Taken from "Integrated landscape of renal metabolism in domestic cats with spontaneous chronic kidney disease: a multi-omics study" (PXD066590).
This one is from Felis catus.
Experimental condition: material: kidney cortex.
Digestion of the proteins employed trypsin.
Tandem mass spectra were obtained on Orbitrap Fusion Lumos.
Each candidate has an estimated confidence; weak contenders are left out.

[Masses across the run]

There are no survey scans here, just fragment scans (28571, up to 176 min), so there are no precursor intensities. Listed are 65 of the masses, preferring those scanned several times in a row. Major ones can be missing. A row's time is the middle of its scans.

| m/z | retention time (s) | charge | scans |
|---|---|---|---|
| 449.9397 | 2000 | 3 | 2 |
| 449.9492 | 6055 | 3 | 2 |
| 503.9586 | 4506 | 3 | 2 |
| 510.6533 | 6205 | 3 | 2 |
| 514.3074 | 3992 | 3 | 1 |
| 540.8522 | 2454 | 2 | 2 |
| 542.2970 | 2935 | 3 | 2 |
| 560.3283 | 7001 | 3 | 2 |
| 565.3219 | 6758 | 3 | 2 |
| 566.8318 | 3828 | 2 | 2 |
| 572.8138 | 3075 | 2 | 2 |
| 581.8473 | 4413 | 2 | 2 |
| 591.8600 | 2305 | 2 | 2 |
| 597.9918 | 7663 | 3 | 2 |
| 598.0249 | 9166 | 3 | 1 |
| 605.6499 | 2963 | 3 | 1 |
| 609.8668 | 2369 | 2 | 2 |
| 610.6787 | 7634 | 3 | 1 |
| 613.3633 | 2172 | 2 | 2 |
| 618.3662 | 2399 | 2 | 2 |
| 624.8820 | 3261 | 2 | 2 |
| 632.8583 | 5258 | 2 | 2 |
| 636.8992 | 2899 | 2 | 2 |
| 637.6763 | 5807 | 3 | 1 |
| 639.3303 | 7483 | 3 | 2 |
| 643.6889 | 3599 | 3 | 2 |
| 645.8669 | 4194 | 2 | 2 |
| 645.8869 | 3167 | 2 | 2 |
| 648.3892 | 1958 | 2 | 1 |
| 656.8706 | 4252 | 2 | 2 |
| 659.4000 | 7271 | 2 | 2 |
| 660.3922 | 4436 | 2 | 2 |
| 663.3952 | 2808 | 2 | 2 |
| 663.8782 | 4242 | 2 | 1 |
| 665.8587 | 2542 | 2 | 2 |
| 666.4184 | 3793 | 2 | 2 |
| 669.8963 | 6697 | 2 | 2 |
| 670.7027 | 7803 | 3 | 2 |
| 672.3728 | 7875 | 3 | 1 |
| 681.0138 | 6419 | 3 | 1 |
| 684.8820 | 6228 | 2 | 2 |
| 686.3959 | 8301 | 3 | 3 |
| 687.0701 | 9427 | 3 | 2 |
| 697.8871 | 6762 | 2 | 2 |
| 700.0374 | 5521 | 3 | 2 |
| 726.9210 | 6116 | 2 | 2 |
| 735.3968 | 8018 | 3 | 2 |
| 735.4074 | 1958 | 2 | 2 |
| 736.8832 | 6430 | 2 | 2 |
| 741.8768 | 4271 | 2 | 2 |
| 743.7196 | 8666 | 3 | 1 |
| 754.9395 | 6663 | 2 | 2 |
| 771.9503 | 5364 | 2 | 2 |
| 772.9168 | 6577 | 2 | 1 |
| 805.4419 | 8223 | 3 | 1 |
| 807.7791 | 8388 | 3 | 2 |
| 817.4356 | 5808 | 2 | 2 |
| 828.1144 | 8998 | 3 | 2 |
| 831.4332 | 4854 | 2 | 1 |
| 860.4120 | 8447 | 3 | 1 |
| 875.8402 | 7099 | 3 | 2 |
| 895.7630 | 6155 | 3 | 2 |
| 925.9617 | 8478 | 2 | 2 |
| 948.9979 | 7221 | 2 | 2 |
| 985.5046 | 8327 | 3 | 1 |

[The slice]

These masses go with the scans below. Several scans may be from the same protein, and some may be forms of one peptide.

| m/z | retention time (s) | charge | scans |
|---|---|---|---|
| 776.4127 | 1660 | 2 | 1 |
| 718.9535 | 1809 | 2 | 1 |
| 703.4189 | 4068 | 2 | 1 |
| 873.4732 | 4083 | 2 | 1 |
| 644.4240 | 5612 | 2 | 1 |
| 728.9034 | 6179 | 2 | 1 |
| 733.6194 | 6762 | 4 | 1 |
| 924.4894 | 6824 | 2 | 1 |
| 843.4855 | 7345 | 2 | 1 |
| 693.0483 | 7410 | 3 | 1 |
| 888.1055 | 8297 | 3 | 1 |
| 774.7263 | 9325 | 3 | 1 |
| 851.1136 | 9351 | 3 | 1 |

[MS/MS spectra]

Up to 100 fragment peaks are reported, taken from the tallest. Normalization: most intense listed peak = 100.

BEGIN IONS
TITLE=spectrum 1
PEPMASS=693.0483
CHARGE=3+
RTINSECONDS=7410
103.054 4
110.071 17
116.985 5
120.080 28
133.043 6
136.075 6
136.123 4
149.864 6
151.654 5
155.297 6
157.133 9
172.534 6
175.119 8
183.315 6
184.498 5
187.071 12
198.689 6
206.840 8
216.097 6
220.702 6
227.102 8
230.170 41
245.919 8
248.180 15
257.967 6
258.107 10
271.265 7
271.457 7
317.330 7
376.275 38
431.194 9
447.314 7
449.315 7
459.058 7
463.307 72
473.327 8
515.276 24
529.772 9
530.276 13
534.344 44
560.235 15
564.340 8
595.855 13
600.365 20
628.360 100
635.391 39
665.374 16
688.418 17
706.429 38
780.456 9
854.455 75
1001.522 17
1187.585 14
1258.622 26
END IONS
Suggested sequence: (+229.16)-NGNLPEFGEAIATASK(+229.16)
Estimated confidence: 0.99
Competing matches: none
Assigned peaks: y1 +K(+229.16) (376.28), y2 +S (463.31), y3 +A (534.34), y4 +T (635.39), y5 +A (706.43), b3 +(+229.16)-NGN (515.28), b4 +L (628.36), b6 +PE (854.46), b7 +F (1001.52), b9 +GE (1187.59), b10 +A (1258.62), y5-H2O (688.42), a4 (600.37), internal GE (187.07), internal PE (227.10), internal GEA (258.11), internal PEFG (431.19), internal PEFGE (560.24), imm(F) (120.08), whole tag (230.17)

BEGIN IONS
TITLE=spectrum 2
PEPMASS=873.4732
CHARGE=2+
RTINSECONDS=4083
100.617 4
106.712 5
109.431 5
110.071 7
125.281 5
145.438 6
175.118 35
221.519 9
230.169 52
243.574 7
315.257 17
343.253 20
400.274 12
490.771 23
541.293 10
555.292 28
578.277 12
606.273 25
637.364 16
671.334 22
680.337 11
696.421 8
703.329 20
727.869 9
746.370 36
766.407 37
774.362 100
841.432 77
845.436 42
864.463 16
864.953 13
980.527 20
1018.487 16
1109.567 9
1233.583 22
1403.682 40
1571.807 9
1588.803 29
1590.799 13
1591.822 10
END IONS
Suggested sequence: (+229.16)-IGITNHDEYSLVR
Estimated confidence: 0.99
Competing matches: none
Assigned peaks: y1 +R (175.12), y5 (637.36), y6 +E (766.41), y8 +HD (1018.49), y10 +TN (1233.58), y12 +GI (1403.68), b1 +(+229.16)-I (343.25), b2 +G (400.27), b7 (980.53), b7 2+ (490.77), b8 +E (1109.57), b8 2+ (555.29), b10 2+ +YS (680.34), b12 +LV (1571.81), b10-H2O 2+ (671.33), b11-H2O 2+ (727.87), a1 (315.26), parent-H2O 2+ (864.46), parent-NH3 2+ (864.95), imm(H) (110.07), whole tag (230.17)

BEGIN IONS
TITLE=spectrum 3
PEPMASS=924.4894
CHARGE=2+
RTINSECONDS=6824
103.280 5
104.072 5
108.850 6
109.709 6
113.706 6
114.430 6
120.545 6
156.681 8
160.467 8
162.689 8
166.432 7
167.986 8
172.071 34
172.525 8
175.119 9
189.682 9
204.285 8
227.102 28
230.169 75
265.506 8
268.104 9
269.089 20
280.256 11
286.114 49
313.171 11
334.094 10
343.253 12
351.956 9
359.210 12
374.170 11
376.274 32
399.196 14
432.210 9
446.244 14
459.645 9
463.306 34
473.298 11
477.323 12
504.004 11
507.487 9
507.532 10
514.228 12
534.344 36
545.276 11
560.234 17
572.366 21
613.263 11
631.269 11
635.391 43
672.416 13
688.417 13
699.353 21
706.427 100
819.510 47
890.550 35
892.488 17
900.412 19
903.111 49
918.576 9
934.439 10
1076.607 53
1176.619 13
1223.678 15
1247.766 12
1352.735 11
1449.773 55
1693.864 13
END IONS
Against scan 1, the neutral mass is about 229.16 Da lighter. Recurring here: scan 1's y1, y2, y3, y4 and y5. Shifted by that mass: that scan's b3 to 286.11, b4 to 399.20.
Suggested sequence: NGNLPEFGEAIATASK(+229.16)
Estimated confidence: 0.99
Competing matches: none
Assigned peaks: y1 +K(+229.16) (376.27), y2 +S (463.31), y3 +A (534.34), y4 +T (635.39), y5 +A (706.43), y6 +I (819.51), y7 +A (890.55), y9 +GE (1076.61), y10 +F (1223.68), y12 +PE (1449.77), b2 +NG (172.07), b3 +N (286.11), b4 +L (399.20), y5-H2O (688.42), b3-H2O (268.10), b3-NH3 (269.09), internal PE (227.10), internal PEF (374.17), internal PEFGE (560.23), internal PEFGEA (631.27), whole tag (230.17)

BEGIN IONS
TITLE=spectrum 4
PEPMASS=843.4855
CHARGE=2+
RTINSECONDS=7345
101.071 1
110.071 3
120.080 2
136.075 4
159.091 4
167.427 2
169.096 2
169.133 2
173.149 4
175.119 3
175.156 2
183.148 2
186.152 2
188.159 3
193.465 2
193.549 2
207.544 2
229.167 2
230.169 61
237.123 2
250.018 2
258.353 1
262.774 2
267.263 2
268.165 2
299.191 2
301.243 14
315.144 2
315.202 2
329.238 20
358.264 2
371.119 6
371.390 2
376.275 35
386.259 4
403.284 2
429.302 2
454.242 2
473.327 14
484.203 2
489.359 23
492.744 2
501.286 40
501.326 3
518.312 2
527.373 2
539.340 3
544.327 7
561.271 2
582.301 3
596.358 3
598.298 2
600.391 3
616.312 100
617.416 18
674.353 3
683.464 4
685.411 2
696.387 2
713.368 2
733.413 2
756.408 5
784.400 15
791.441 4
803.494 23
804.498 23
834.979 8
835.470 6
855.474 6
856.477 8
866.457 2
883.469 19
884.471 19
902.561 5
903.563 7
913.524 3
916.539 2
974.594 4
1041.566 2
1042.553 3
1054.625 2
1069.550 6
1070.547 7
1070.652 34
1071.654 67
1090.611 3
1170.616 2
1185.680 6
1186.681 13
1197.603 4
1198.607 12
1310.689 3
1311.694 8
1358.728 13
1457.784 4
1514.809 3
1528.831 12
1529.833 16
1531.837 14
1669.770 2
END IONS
Suggested sequence: (+229.16)-VGDDPAVWQLK(+229.16)
Estimated confidence: 0.99
Competing matches: none
Assigned peaks: y1 +K(+229.16) (376.28), y2 +L (489.36), y3 +Q (617.42), y4 +W (803.49), y5 +V (902.56), y7 +PA (1070.65), y8 +D (1185.68), b1 +(+229.16)-V (329.24), b2 +G (386.26), b3 +D (501.29), b4 +D (616.31), b5 +P (713.37), b6 +A (784.40), b7 +V (883.47), b8 +W (1069.55), b9 +Q (1197.60), b10 +L (1310.69), y3-NH3 (600.39), b4-H2O (598.30), a1 (301.24), a2 (358.26), a6 (756.41), a7 (855.47), internal PA (169.10), internal PAV (268.17), internal WQ (315.14), internal PAVW (454.24), internal PAVWQ (582.30), imm(Q) (101.07), imm(W) (159.09), whole tag (230.17), y4 iso1 (804.50), b7 iso1 (884.47), b8 iso1 (1070.55)

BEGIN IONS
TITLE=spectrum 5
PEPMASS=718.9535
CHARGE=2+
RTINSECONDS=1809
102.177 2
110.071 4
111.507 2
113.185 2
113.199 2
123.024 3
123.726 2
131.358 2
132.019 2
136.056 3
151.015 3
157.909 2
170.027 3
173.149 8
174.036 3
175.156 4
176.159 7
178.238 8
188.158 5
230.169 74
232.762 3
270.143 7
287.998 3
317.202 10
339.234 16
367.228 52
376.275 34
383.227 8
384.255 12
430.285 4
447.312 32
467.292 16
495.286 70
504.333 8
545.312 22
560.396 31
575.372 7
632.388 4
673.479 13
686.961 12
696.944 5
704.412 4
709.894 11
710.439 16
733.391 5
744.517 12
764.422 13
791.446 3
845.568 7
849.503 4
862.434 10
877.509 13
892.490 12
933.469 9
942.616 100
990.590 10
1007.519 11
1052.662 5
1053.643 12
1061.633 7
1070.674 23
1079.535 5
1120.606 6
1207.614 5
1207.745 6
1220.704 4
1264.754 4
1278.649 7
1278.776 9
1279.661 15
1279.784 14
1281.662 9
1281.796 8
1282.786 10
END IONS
Suggested sequence: (+229.16)-HQPTAIIAK(+229.16)
Estimated confidence: 0.99
Competing matches: none
Assigned peaks: y1 +K(+229.16) (376.28), y2 +A (447.31), y3 +I (560.40), y4 +I (673.48), y5 +A (744.52), y6 +T (845.57), y7 +P (942.62), y8 +Q (1070.67), b1 +(+229.16)-H (367.23), b2 +Q (495.29), b5 +PTA (764.42), b6 +I (877.51), b7 +I (990.59), b8 +A (1061.63), y2-NH3 (430.29), y8-H2O (1052.66), y8-NH3 (1053.64), a1 (339.23), a2 (467.29), parent-NH3 2+ (710.44), internal PTA (270.14), internal PTAI (383.23), imm(H) (110.07), whole tag (230.17)

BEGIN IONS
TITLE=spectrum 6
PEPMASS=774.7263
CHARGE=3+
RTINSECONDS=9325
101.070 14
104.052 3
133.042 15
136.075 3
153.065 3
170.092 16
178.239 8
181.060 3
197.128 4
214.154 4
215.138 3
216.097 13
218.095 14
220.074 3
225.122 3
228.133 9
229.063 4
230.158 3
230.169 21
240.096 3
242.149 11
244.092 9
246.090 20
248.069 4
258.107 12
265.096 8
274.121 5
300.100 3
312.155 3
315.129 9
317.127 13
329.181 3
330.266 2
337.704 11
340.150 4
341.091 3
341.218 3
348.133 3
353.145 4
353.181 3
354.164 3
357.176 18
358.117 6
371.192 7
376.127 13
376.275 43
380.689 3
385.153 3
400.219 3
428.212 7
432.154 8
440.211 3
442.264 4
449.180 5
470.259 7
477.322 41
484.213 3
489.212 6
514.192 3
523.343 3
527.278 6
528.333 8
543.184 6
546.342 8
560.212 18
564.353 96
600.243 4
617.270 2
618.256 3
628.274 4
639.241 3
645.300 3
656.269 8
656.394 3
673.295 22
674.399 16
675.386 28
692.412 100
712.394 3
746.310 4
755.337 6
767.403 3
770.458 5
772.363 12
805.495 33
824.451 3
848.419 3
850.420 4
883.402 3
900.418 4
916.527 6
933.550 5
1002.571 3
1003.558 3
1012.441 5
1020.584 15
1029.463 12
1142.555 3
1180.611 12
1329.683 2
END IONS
Suggested sequence: NMADQIVQEIC(+57.02)SQIQSTK(+229.16)
Estimated confidence: 0.99
Competing matches: none
Assigned peaks: y1 +K(+229.16) (376.28), y2 +T (477.32), y3 +S (564.35), y4 +Q (692.41), y5 +I (805.50), y6 +Q (933.55), y7 +S (1020.58), y8 +C(+57.02) (1180.61), b2 +NM (246.09), b3 +A (317.13), b4 +D (432.15), b5 +Q (560.21), b6 +I (673.30), b7 +V (772.36), b8 +Q (900.42), b9 +E (1029.46), b10 +I (1142.56), y2-H2O 2+ (230.16), y3-H2O (546.34), y4-H2O (674.40), y4-NH3 (675.39), y4-H2O 2+ (337.70), y6-NH3 (916.53), y7-H2O (1002.57), y7-NH3 (1003.56), b2-NH3 (229.06), b3-NH3 (300.10), b5-NH3 (543.18), b6-NH3 (656.27), b7-NH3 (755.34), b8-NH3 (883.40), b9-NH3 (1012.44), a2 (218.10), a6 (645.30), internal QI-CO (214.15), internal SQ (216.10), internal C(+57.02)S-CO (220.07), internal VQ (228.13), internal QE-H2O (240.10), internal QI (242.15), internal DQ (244.09), internal C(+57.02)S (248.07), internal QE (258.11), internal IC(+57.02) (274.12), internal ADQ (315.13), internal SQI (329.18), internal QIV (341.22), internal QEI-H2O (353.18), internal DQI (357.18), internal C(+57.02)SQ-H2O (358.12), internal QEI (371.19), internal C(+57.02)SQ (376.13), internal ADQI (428.21), internal IVQE (470.26), internal IC(+57.02)SQ (489.21), imm(Q) (101.07), imm(M) (104.05), imm(C(cam)) (133.04), whole tag (230.17)

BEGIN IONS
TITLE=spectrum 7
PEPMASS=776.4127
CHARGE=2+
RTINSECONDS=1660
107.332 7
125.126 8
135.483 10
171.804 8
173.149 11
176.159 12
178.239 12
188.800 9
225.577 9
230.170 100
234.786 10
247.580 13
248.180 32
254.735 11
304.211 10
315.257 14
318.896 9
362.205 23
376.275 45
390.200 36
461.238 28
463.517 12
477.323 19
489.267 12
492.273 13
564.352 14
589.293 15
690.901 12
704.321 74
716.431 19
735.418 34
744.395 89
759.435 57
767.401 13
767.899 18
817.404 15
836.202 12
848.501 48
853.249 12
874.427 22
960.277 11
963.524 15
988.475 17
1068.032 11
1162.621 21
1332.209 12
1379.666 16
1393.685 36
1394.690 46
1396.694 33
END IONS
Suggested sequence: (+229.16)-C(+57.02)AQDLGNSTK(+229.16)
Estimated confidence: 0.99
Competing matches: none
Assigned peaks: y1 +K(+229.16) (376.28), y2 +T (477.32), y3 +S (564.35), y5 +GN (735.42), y6 +L (848.50), y7 +D (963.52), y9 +AQ (1162.62), b1 +(+229.16)-C(+57.02) (390.20), b2 +A (461.24), b3 +Q (589.29), b4 +D (704.32), b5 +L (817.40), b6 +G (874.43), b7 +N (988.48), a1 (362.21), parent-H2O 2+ (767.40), parent-NH3 2+ (767.90), whole tag (230.17)

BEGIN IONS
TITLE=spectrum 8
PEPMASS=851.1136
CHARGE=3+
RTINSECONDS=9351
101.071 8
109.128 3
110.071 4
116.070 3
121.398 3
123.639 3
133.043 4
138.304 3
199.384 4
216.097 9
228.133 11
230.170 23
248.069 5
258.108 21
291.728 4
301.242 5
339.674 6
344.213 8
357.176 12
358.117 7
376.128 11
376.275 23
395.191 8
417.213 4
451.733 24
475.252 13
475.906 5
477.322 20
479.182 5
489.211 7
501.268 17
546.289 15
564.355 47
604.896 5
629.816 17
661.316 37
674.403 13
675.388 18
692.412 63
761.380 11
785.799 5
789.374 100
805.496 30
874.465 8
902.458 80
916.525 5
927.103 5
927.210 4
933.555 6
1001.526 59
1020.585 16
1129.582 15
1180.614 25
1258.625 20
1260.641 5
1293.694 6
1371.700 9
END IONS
Against scan 6, the neutral mass is about 229.16 Da heavier. The peaks in common include that scan's y1, y2, y3, y4, y5, y6, y7 and y8. Shifted by that mass: that scan's b2 to 475.25, b3 to 546.29, b4 to 661.32, b5 to 789.37, b6 to 902.46.
Suggested sequence: (+229.16)-NMADQIVQEIC(+57.02)SQIQSTK(+229.16)
Estimated confidence: 0.99
Competing matches: none
Assigned peaks: y1 +K(+229.16) (376.28), y2 +T (477.32), y3 +S (564.36), y4 +Q (692.41), y5 +I (805.50), y6 +Q (933.56), y7 +S (1020.59), y8 +C(+57.02) (1180.61), y9 +I (1293.69), b1 +(+229.16)-N (344.21), b2 +M (475.25), b3 +A (546.29), b4 +D (661.32), b5 +Q (789.37), b6 +I (902.46), b7 +V (1001.53), b8 +Q (1129.58), b9 +E (1258.63), b10 +I (1371.70), y4-H2O (674.40), y4-NH3 (675.39), y6-NH3 (916.53), a5 (761.38), a6 (874.47), internal SQ (216.10), internal VQ (228.13), internal C(+57.02)S (248.07), internal QE (258.11), internal DQI (357.18), internal C(+57.02)SQ-H2O (358.12), internal C(+57.02)SQ (376.13), internal IC(+57.02)SQ (489.21), imm(Q) (101.07), imm(C(cam)) (133.04), whole tag (230.17)

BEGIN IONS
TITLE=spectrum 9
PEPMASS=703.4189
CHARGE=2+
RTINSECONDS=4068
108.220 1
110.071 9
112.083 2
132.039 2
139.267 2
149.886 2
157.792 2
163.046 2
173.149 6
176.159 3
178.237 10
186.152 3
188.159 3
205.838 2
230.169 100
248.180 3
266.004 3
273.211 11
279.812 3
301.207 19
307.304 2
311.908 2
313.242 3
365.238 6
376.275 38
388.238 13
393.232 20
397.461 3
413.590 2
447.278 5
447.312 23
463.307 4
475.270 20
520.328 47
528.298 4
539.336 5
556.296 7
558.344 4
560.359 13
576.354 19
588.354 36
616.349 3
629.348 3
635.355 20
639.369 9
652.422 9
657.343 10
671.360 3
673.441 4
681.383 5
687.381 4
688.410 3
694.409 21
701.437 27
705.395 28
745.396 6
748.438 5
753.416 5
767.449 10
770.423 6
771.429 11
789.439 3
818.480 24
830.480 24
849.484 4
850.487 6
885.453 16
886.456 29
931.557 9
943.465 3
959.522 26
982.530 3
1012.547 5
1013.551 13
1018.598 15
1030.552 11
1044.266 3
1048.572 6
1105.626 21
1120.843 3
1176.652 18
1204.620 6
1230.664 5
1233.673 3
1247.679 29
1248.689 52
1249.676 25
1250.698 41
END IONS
Suggested sequence: (+229.16)-ASSLIEEAK(+229.16)
Estimated confidence: 0.99
Competing matches: none
Assigned peaks: y1 +K(+229.16) (376.28), y2 +A (447.31), y3 +E (576.35), y4 +E (705.40), y5 +I (818.48), y6 +L (931.56), y7 +S (1018.60), y8 +S (1105.63), b1 +(+229.16)-A (301.21), b2 +S (388.24), b3 +S (475.27), b4 +L (588.35), b5 +I (701.44), b6 +E (830.48), b7 +E (959.52), b8 +A (1030.55), y3-H2O (558.34), y4-H2O (687.38), b8-H2O (1012.55), a1 (273.21), a3 (447.28), a4 (560.36), a5 (673.44), parent-H2O 2+ (694.41), whole tag (230.17)

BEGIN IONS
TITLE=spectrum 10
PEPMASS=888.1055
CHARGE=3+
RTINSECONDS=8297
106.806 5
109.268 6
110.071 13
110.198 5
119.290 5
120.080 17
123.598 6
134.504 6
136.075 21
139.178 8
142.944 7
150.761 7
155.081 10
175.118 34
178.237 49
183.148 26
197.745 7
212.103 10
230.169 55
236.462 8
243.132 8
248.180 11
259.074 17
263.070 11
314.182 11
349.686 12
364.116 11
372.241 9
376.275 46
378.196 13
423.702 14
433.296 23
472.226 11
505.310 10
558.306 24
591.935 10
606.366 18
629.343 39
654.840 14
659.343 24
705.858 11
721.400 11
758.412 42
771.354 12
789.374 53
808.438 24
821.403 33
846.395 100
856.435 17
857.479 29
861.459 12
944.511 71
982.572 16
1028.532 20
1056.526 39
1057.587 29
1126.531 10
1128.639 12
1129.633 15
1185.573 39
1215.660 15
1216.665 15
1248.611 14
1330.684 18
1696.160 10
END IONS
Suggested sequence: (+229.16)-AQEAC(+57.02)GPLEM(+15.99)DSALSVVQNLER
Estimated confidence: 0.99
Competing matches: none
Assigned peaks: y1 +R (175.12), y5 (659.34), y6 +V (758.41), y7 +V (857.48), y8 +S (944.51), y9 +L (1057.59), y10 +A (1128.64), y11 +S (1215.66), y12 +D (1330.68), b3 +(+229.16)-AQE (558.31), b4 +A (629.34), b5 +C(+57.02) (789.37), b6 +G (846.40), b8 +PL (1056.53), b9 +E (1185.57), b5-H2O (771.35), a8 (1028.53), internal GP (155.08), internal LE (243.13), internal M(+15.99)D (263.07), whole tag (230.17), y10 iso1 (1129.63), y11 iso1 (1216.67)

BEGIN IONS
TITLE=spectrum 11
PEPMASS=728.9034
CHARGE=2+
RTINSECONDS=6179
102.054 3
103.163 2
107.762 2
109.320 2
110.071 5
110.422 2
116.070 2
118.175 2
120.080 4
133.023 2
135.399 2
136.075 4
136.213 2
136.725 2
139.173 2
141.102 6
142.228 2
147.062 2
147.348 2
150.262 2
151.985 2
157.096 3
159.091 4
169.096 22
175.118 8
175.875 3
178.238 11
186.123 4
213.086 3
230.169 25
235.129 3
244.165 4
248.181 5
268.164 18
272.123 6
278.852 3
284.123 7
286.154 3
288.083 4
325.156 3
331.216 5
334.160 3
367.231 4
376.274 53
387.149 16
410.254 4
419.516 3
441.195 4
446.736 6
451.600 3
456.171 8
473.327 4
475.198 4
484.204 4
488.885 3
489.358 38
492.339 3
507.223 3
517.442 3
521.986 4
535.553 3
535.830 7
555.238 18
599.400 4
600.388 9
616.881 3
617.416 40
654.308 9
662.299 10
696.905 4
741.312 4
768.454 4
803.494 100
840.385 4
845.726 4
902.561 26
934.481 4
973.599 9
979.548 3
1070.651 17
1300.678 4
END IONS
Relative to scan 4, the neutral mass is about 229.16 Da lighter. Recurring here: scan 4's y1, y2, y3, y4, y5 and y7. Moved by the same mass: that scan's b2 to 157.10, b3 to 272.12, b4 to 387.15, b5 to 484.20, b6 to 555.24.
Suggested sequence: VGDDPAVWQLK(+229.16)
Estimated confidence: 0.99
Competing matches: none
Assigned peaks: y1 +K(+229.16) (376.27), y2 +L (489.36), y3 +Q (617.42), y4 +W (803.49), y5 +V (902.56), y6 +A (973.60), y7 +P (1070.65), y7 2+ (535.83), b2 +VG (157.10), b3 +D (272.12), b4 +D (387.15), b5 +P (484.20), b6 +A (555.24), b7 +V (654.31), b8 +W (840.39), y3-NH3 (600.39), internal PA-CO (141.10), internal PA (169.10), internal DP (213.09), internal PAV (268.16), internal DPA (284.12), internal VW (286.15), internal GDD (288.08), imm(W) (159.09), whole tag (230.17)

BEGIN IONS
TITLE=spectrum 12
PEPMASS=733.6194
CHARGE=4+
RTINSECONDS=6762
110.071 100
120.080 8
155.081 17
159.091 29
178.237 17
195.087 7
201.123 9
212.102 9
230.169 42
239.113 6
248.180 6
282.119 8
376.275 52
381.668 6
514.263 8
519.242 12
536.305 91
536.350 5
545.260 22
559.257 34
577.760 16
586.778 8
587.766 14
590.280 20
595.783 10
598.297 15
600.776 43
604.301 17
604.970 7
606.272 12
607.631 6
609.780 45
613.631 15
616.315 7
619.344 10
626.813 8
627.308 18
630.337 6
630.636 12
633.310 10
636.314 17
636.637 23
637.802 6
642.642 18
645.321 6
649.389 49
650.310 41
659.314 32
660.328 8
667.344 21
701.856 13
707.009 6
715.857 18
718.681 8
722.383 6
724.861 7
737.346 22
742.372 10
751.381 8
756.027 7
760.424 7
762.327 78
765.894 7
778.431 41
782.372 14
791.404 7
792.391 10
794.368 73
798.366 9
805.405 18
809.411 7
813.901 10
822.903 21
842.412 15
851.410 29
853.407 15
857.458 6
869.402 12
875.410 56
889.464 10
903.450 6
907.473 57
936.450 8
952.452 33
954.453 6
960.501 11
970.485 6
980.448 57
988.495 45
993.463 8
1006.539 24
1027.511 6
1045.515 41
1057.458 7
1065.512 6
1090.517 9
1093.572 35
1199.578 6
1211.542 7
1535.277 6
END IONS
Suggested sequence: (+229.16)-C(+57.02)EAFGWHTVIVDGHSVEELC(+57.02)K(+229.16)
Estimated confidence: 0.99
Competing matches: none
Assigned peaks: y1 +K(+229.16) (376.28), y2 +C(+57.02) (536.31), y3 +L (649.39), y4 +E (778.43), y5 +E (907.47), y6 +V (1006.54), y7 +S (1093.57), y11 2+ (751.38), y13 2+ +VI (857.46), y20 4+ (636.31), b2 +(+229.16)-C(+57.02)E (519.24), b3 +A (590.28), b4 +F (737.35), b5 +G (794.37), b6 +W (980.45), b7 2+ +H (559.26), b8 2+ +T (609.78), b9 2+ +V (659.31), b10 2+ +I (715.86), b12 2+ +VD (822.90), b13 2+ +G (851.41), b14 3+ +H (613.63), b15 3+ +S (642.64), b17 3+ +VE (718.68), y4-H2O (760.42), y5-H2O (889.46), y11-H2O 2+ (742.37), b8-H2O 2+ (600.78), b9-H2O 2+ (650.31), b12-H2O 2+ (813.90), b13-H2O 2+ (842.41), b15-H2O 2+ (954.45), a6 (952.45), internal GH (195.09), internal TV (201.12), internal HT (239.11), internal GHS (282.12), imm(H) (110.07), imm(F) (120.08), imm(W) (159.09), whole tag (230.17)
Likely also present: (+229.16)-EQC(+57.02)DLLGPGM(+15.99)ADMC(+57.02)K(+229.16), 3+, precursor 733.68. Ions: y3 (667.34), b4 (762.33), y4 (782.37), y5 (853.41), b5 (875.41), b6 (988.50), b7 (1045.52), y9 (1211.54)

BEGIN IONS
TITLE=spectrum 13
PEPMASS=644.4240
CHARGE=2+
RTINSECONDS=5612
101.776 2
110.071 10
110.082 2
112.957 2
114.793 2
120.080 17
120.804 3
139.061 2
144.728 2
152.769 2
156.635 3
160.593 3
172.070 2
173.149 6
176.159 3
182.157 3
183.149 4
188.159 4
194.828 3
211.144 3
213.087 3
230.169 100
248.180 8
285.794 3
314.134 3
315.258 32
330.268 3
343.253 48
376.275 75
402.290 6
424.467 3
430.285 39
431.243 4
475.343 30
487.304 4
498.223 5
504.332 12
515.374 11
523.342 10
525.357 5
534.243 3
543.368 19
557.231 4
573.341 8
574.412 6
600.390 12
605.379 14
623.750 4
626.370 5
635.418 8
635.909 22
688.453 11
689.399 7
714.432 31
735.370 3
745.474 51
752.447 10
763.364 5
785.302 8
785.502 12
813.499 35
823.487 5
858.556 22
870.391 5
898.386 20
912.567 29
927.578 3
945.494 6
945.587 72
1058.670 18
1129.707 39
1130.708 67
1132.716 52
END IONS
Suggested sequence: (+229.16)-ISIGNVVK(+229.16)
Estimated confidence: 0.99
Competing matches: none
Assigned peaks: y1 +K(+229.16) (376.28), y2 +V (475.34), y3 +V (574.41), y4 +N (688.45), y5 +G (745.47), y6 +I (858.56), y7 +S (945.59), b1 +(+229.16)-I (343.25), b2 +S (430.29), b3 +I (543.37), b4 +G (600.39), b5 +N (714.43), b6 +V (813.50), b7 +V (912.57), y7-H2O (927.58), b3-H2O (525.36), a1 (315.26), a2 (402.29), a3 (515.37), a6 (785.50), parent-H2O 2+ (635.42), parent-NH3 2+ (635.91), internal GN (172.07), whole tag (230.17)

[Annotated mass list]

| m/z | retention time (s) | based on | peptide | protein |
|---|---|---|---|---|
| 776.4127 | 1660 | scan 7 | (+229.16)-C(+57.02)AQDLGNSTK(+229.16) | TLN1 |
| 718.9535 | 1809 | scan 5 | (+229.16)-HQPTAIIAK(+229.16) | TKT |
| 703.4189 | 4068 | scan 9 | (+229.16)-ASSLIEEAK(+229.16) | TLN1 |
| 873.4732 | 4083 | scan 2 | (+229.16)-IGITNHDEYSLVR | TLN1 |
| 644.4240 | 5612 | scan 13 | (+229.16)-ISIGNVVK(+229.16) | TLN1 |
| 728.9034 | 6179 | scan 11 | VGDDPAVWQLK(+229.16) | TLN1 |
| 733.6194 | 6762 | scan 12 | (+229.16)-C(+57.02)EAFGWHTVIVDGHSVEELC(+57.02)K(+229.16) | TKT |
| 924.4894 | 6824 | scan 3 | NGNLPEFGEAIATASK(+229.16) | TLN1 |
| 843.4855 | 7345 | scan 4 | (+229.16)-VGDDPAVWQLK(+229.16) | TLN1 |
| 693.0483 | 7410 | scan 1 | (+229.16)-NGNLPEFGEAIATASK(+229.16) | TLN1 |
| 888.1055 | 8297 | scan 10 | (+229.16)-AQEAC(+57.02)GPLEM(+15.99)DSALSVVQNLER | TLN1 |
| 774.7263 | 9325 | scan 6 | NMADQIVQEIC(+57.02)SQIQSTK(+229.16) | TKT |
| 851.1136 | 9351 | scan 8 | (+229.16)-NMADQIVQEIC(+57.02)SQIQSTK(+229.16) | TKT |

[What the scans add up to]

- Scans 1, 2, 3, 4, 7, 9, 10, 11 and 13: 7 peptides of Talin 1 (TLN1, A0ABI7X3T2). These scans cover residues 8-15, 119-131, 1041-1062, 1087-1096, 1162-1170, 1416-1431 and 2105-2115 of its 2541 residues.
- Scans 5, 6, 8 and 12: 3 peptides of Transketolase (TKT, A0ABI7YVR3). These scans cover residues 269-289, 296-304 and 328-345 of its 686 residues.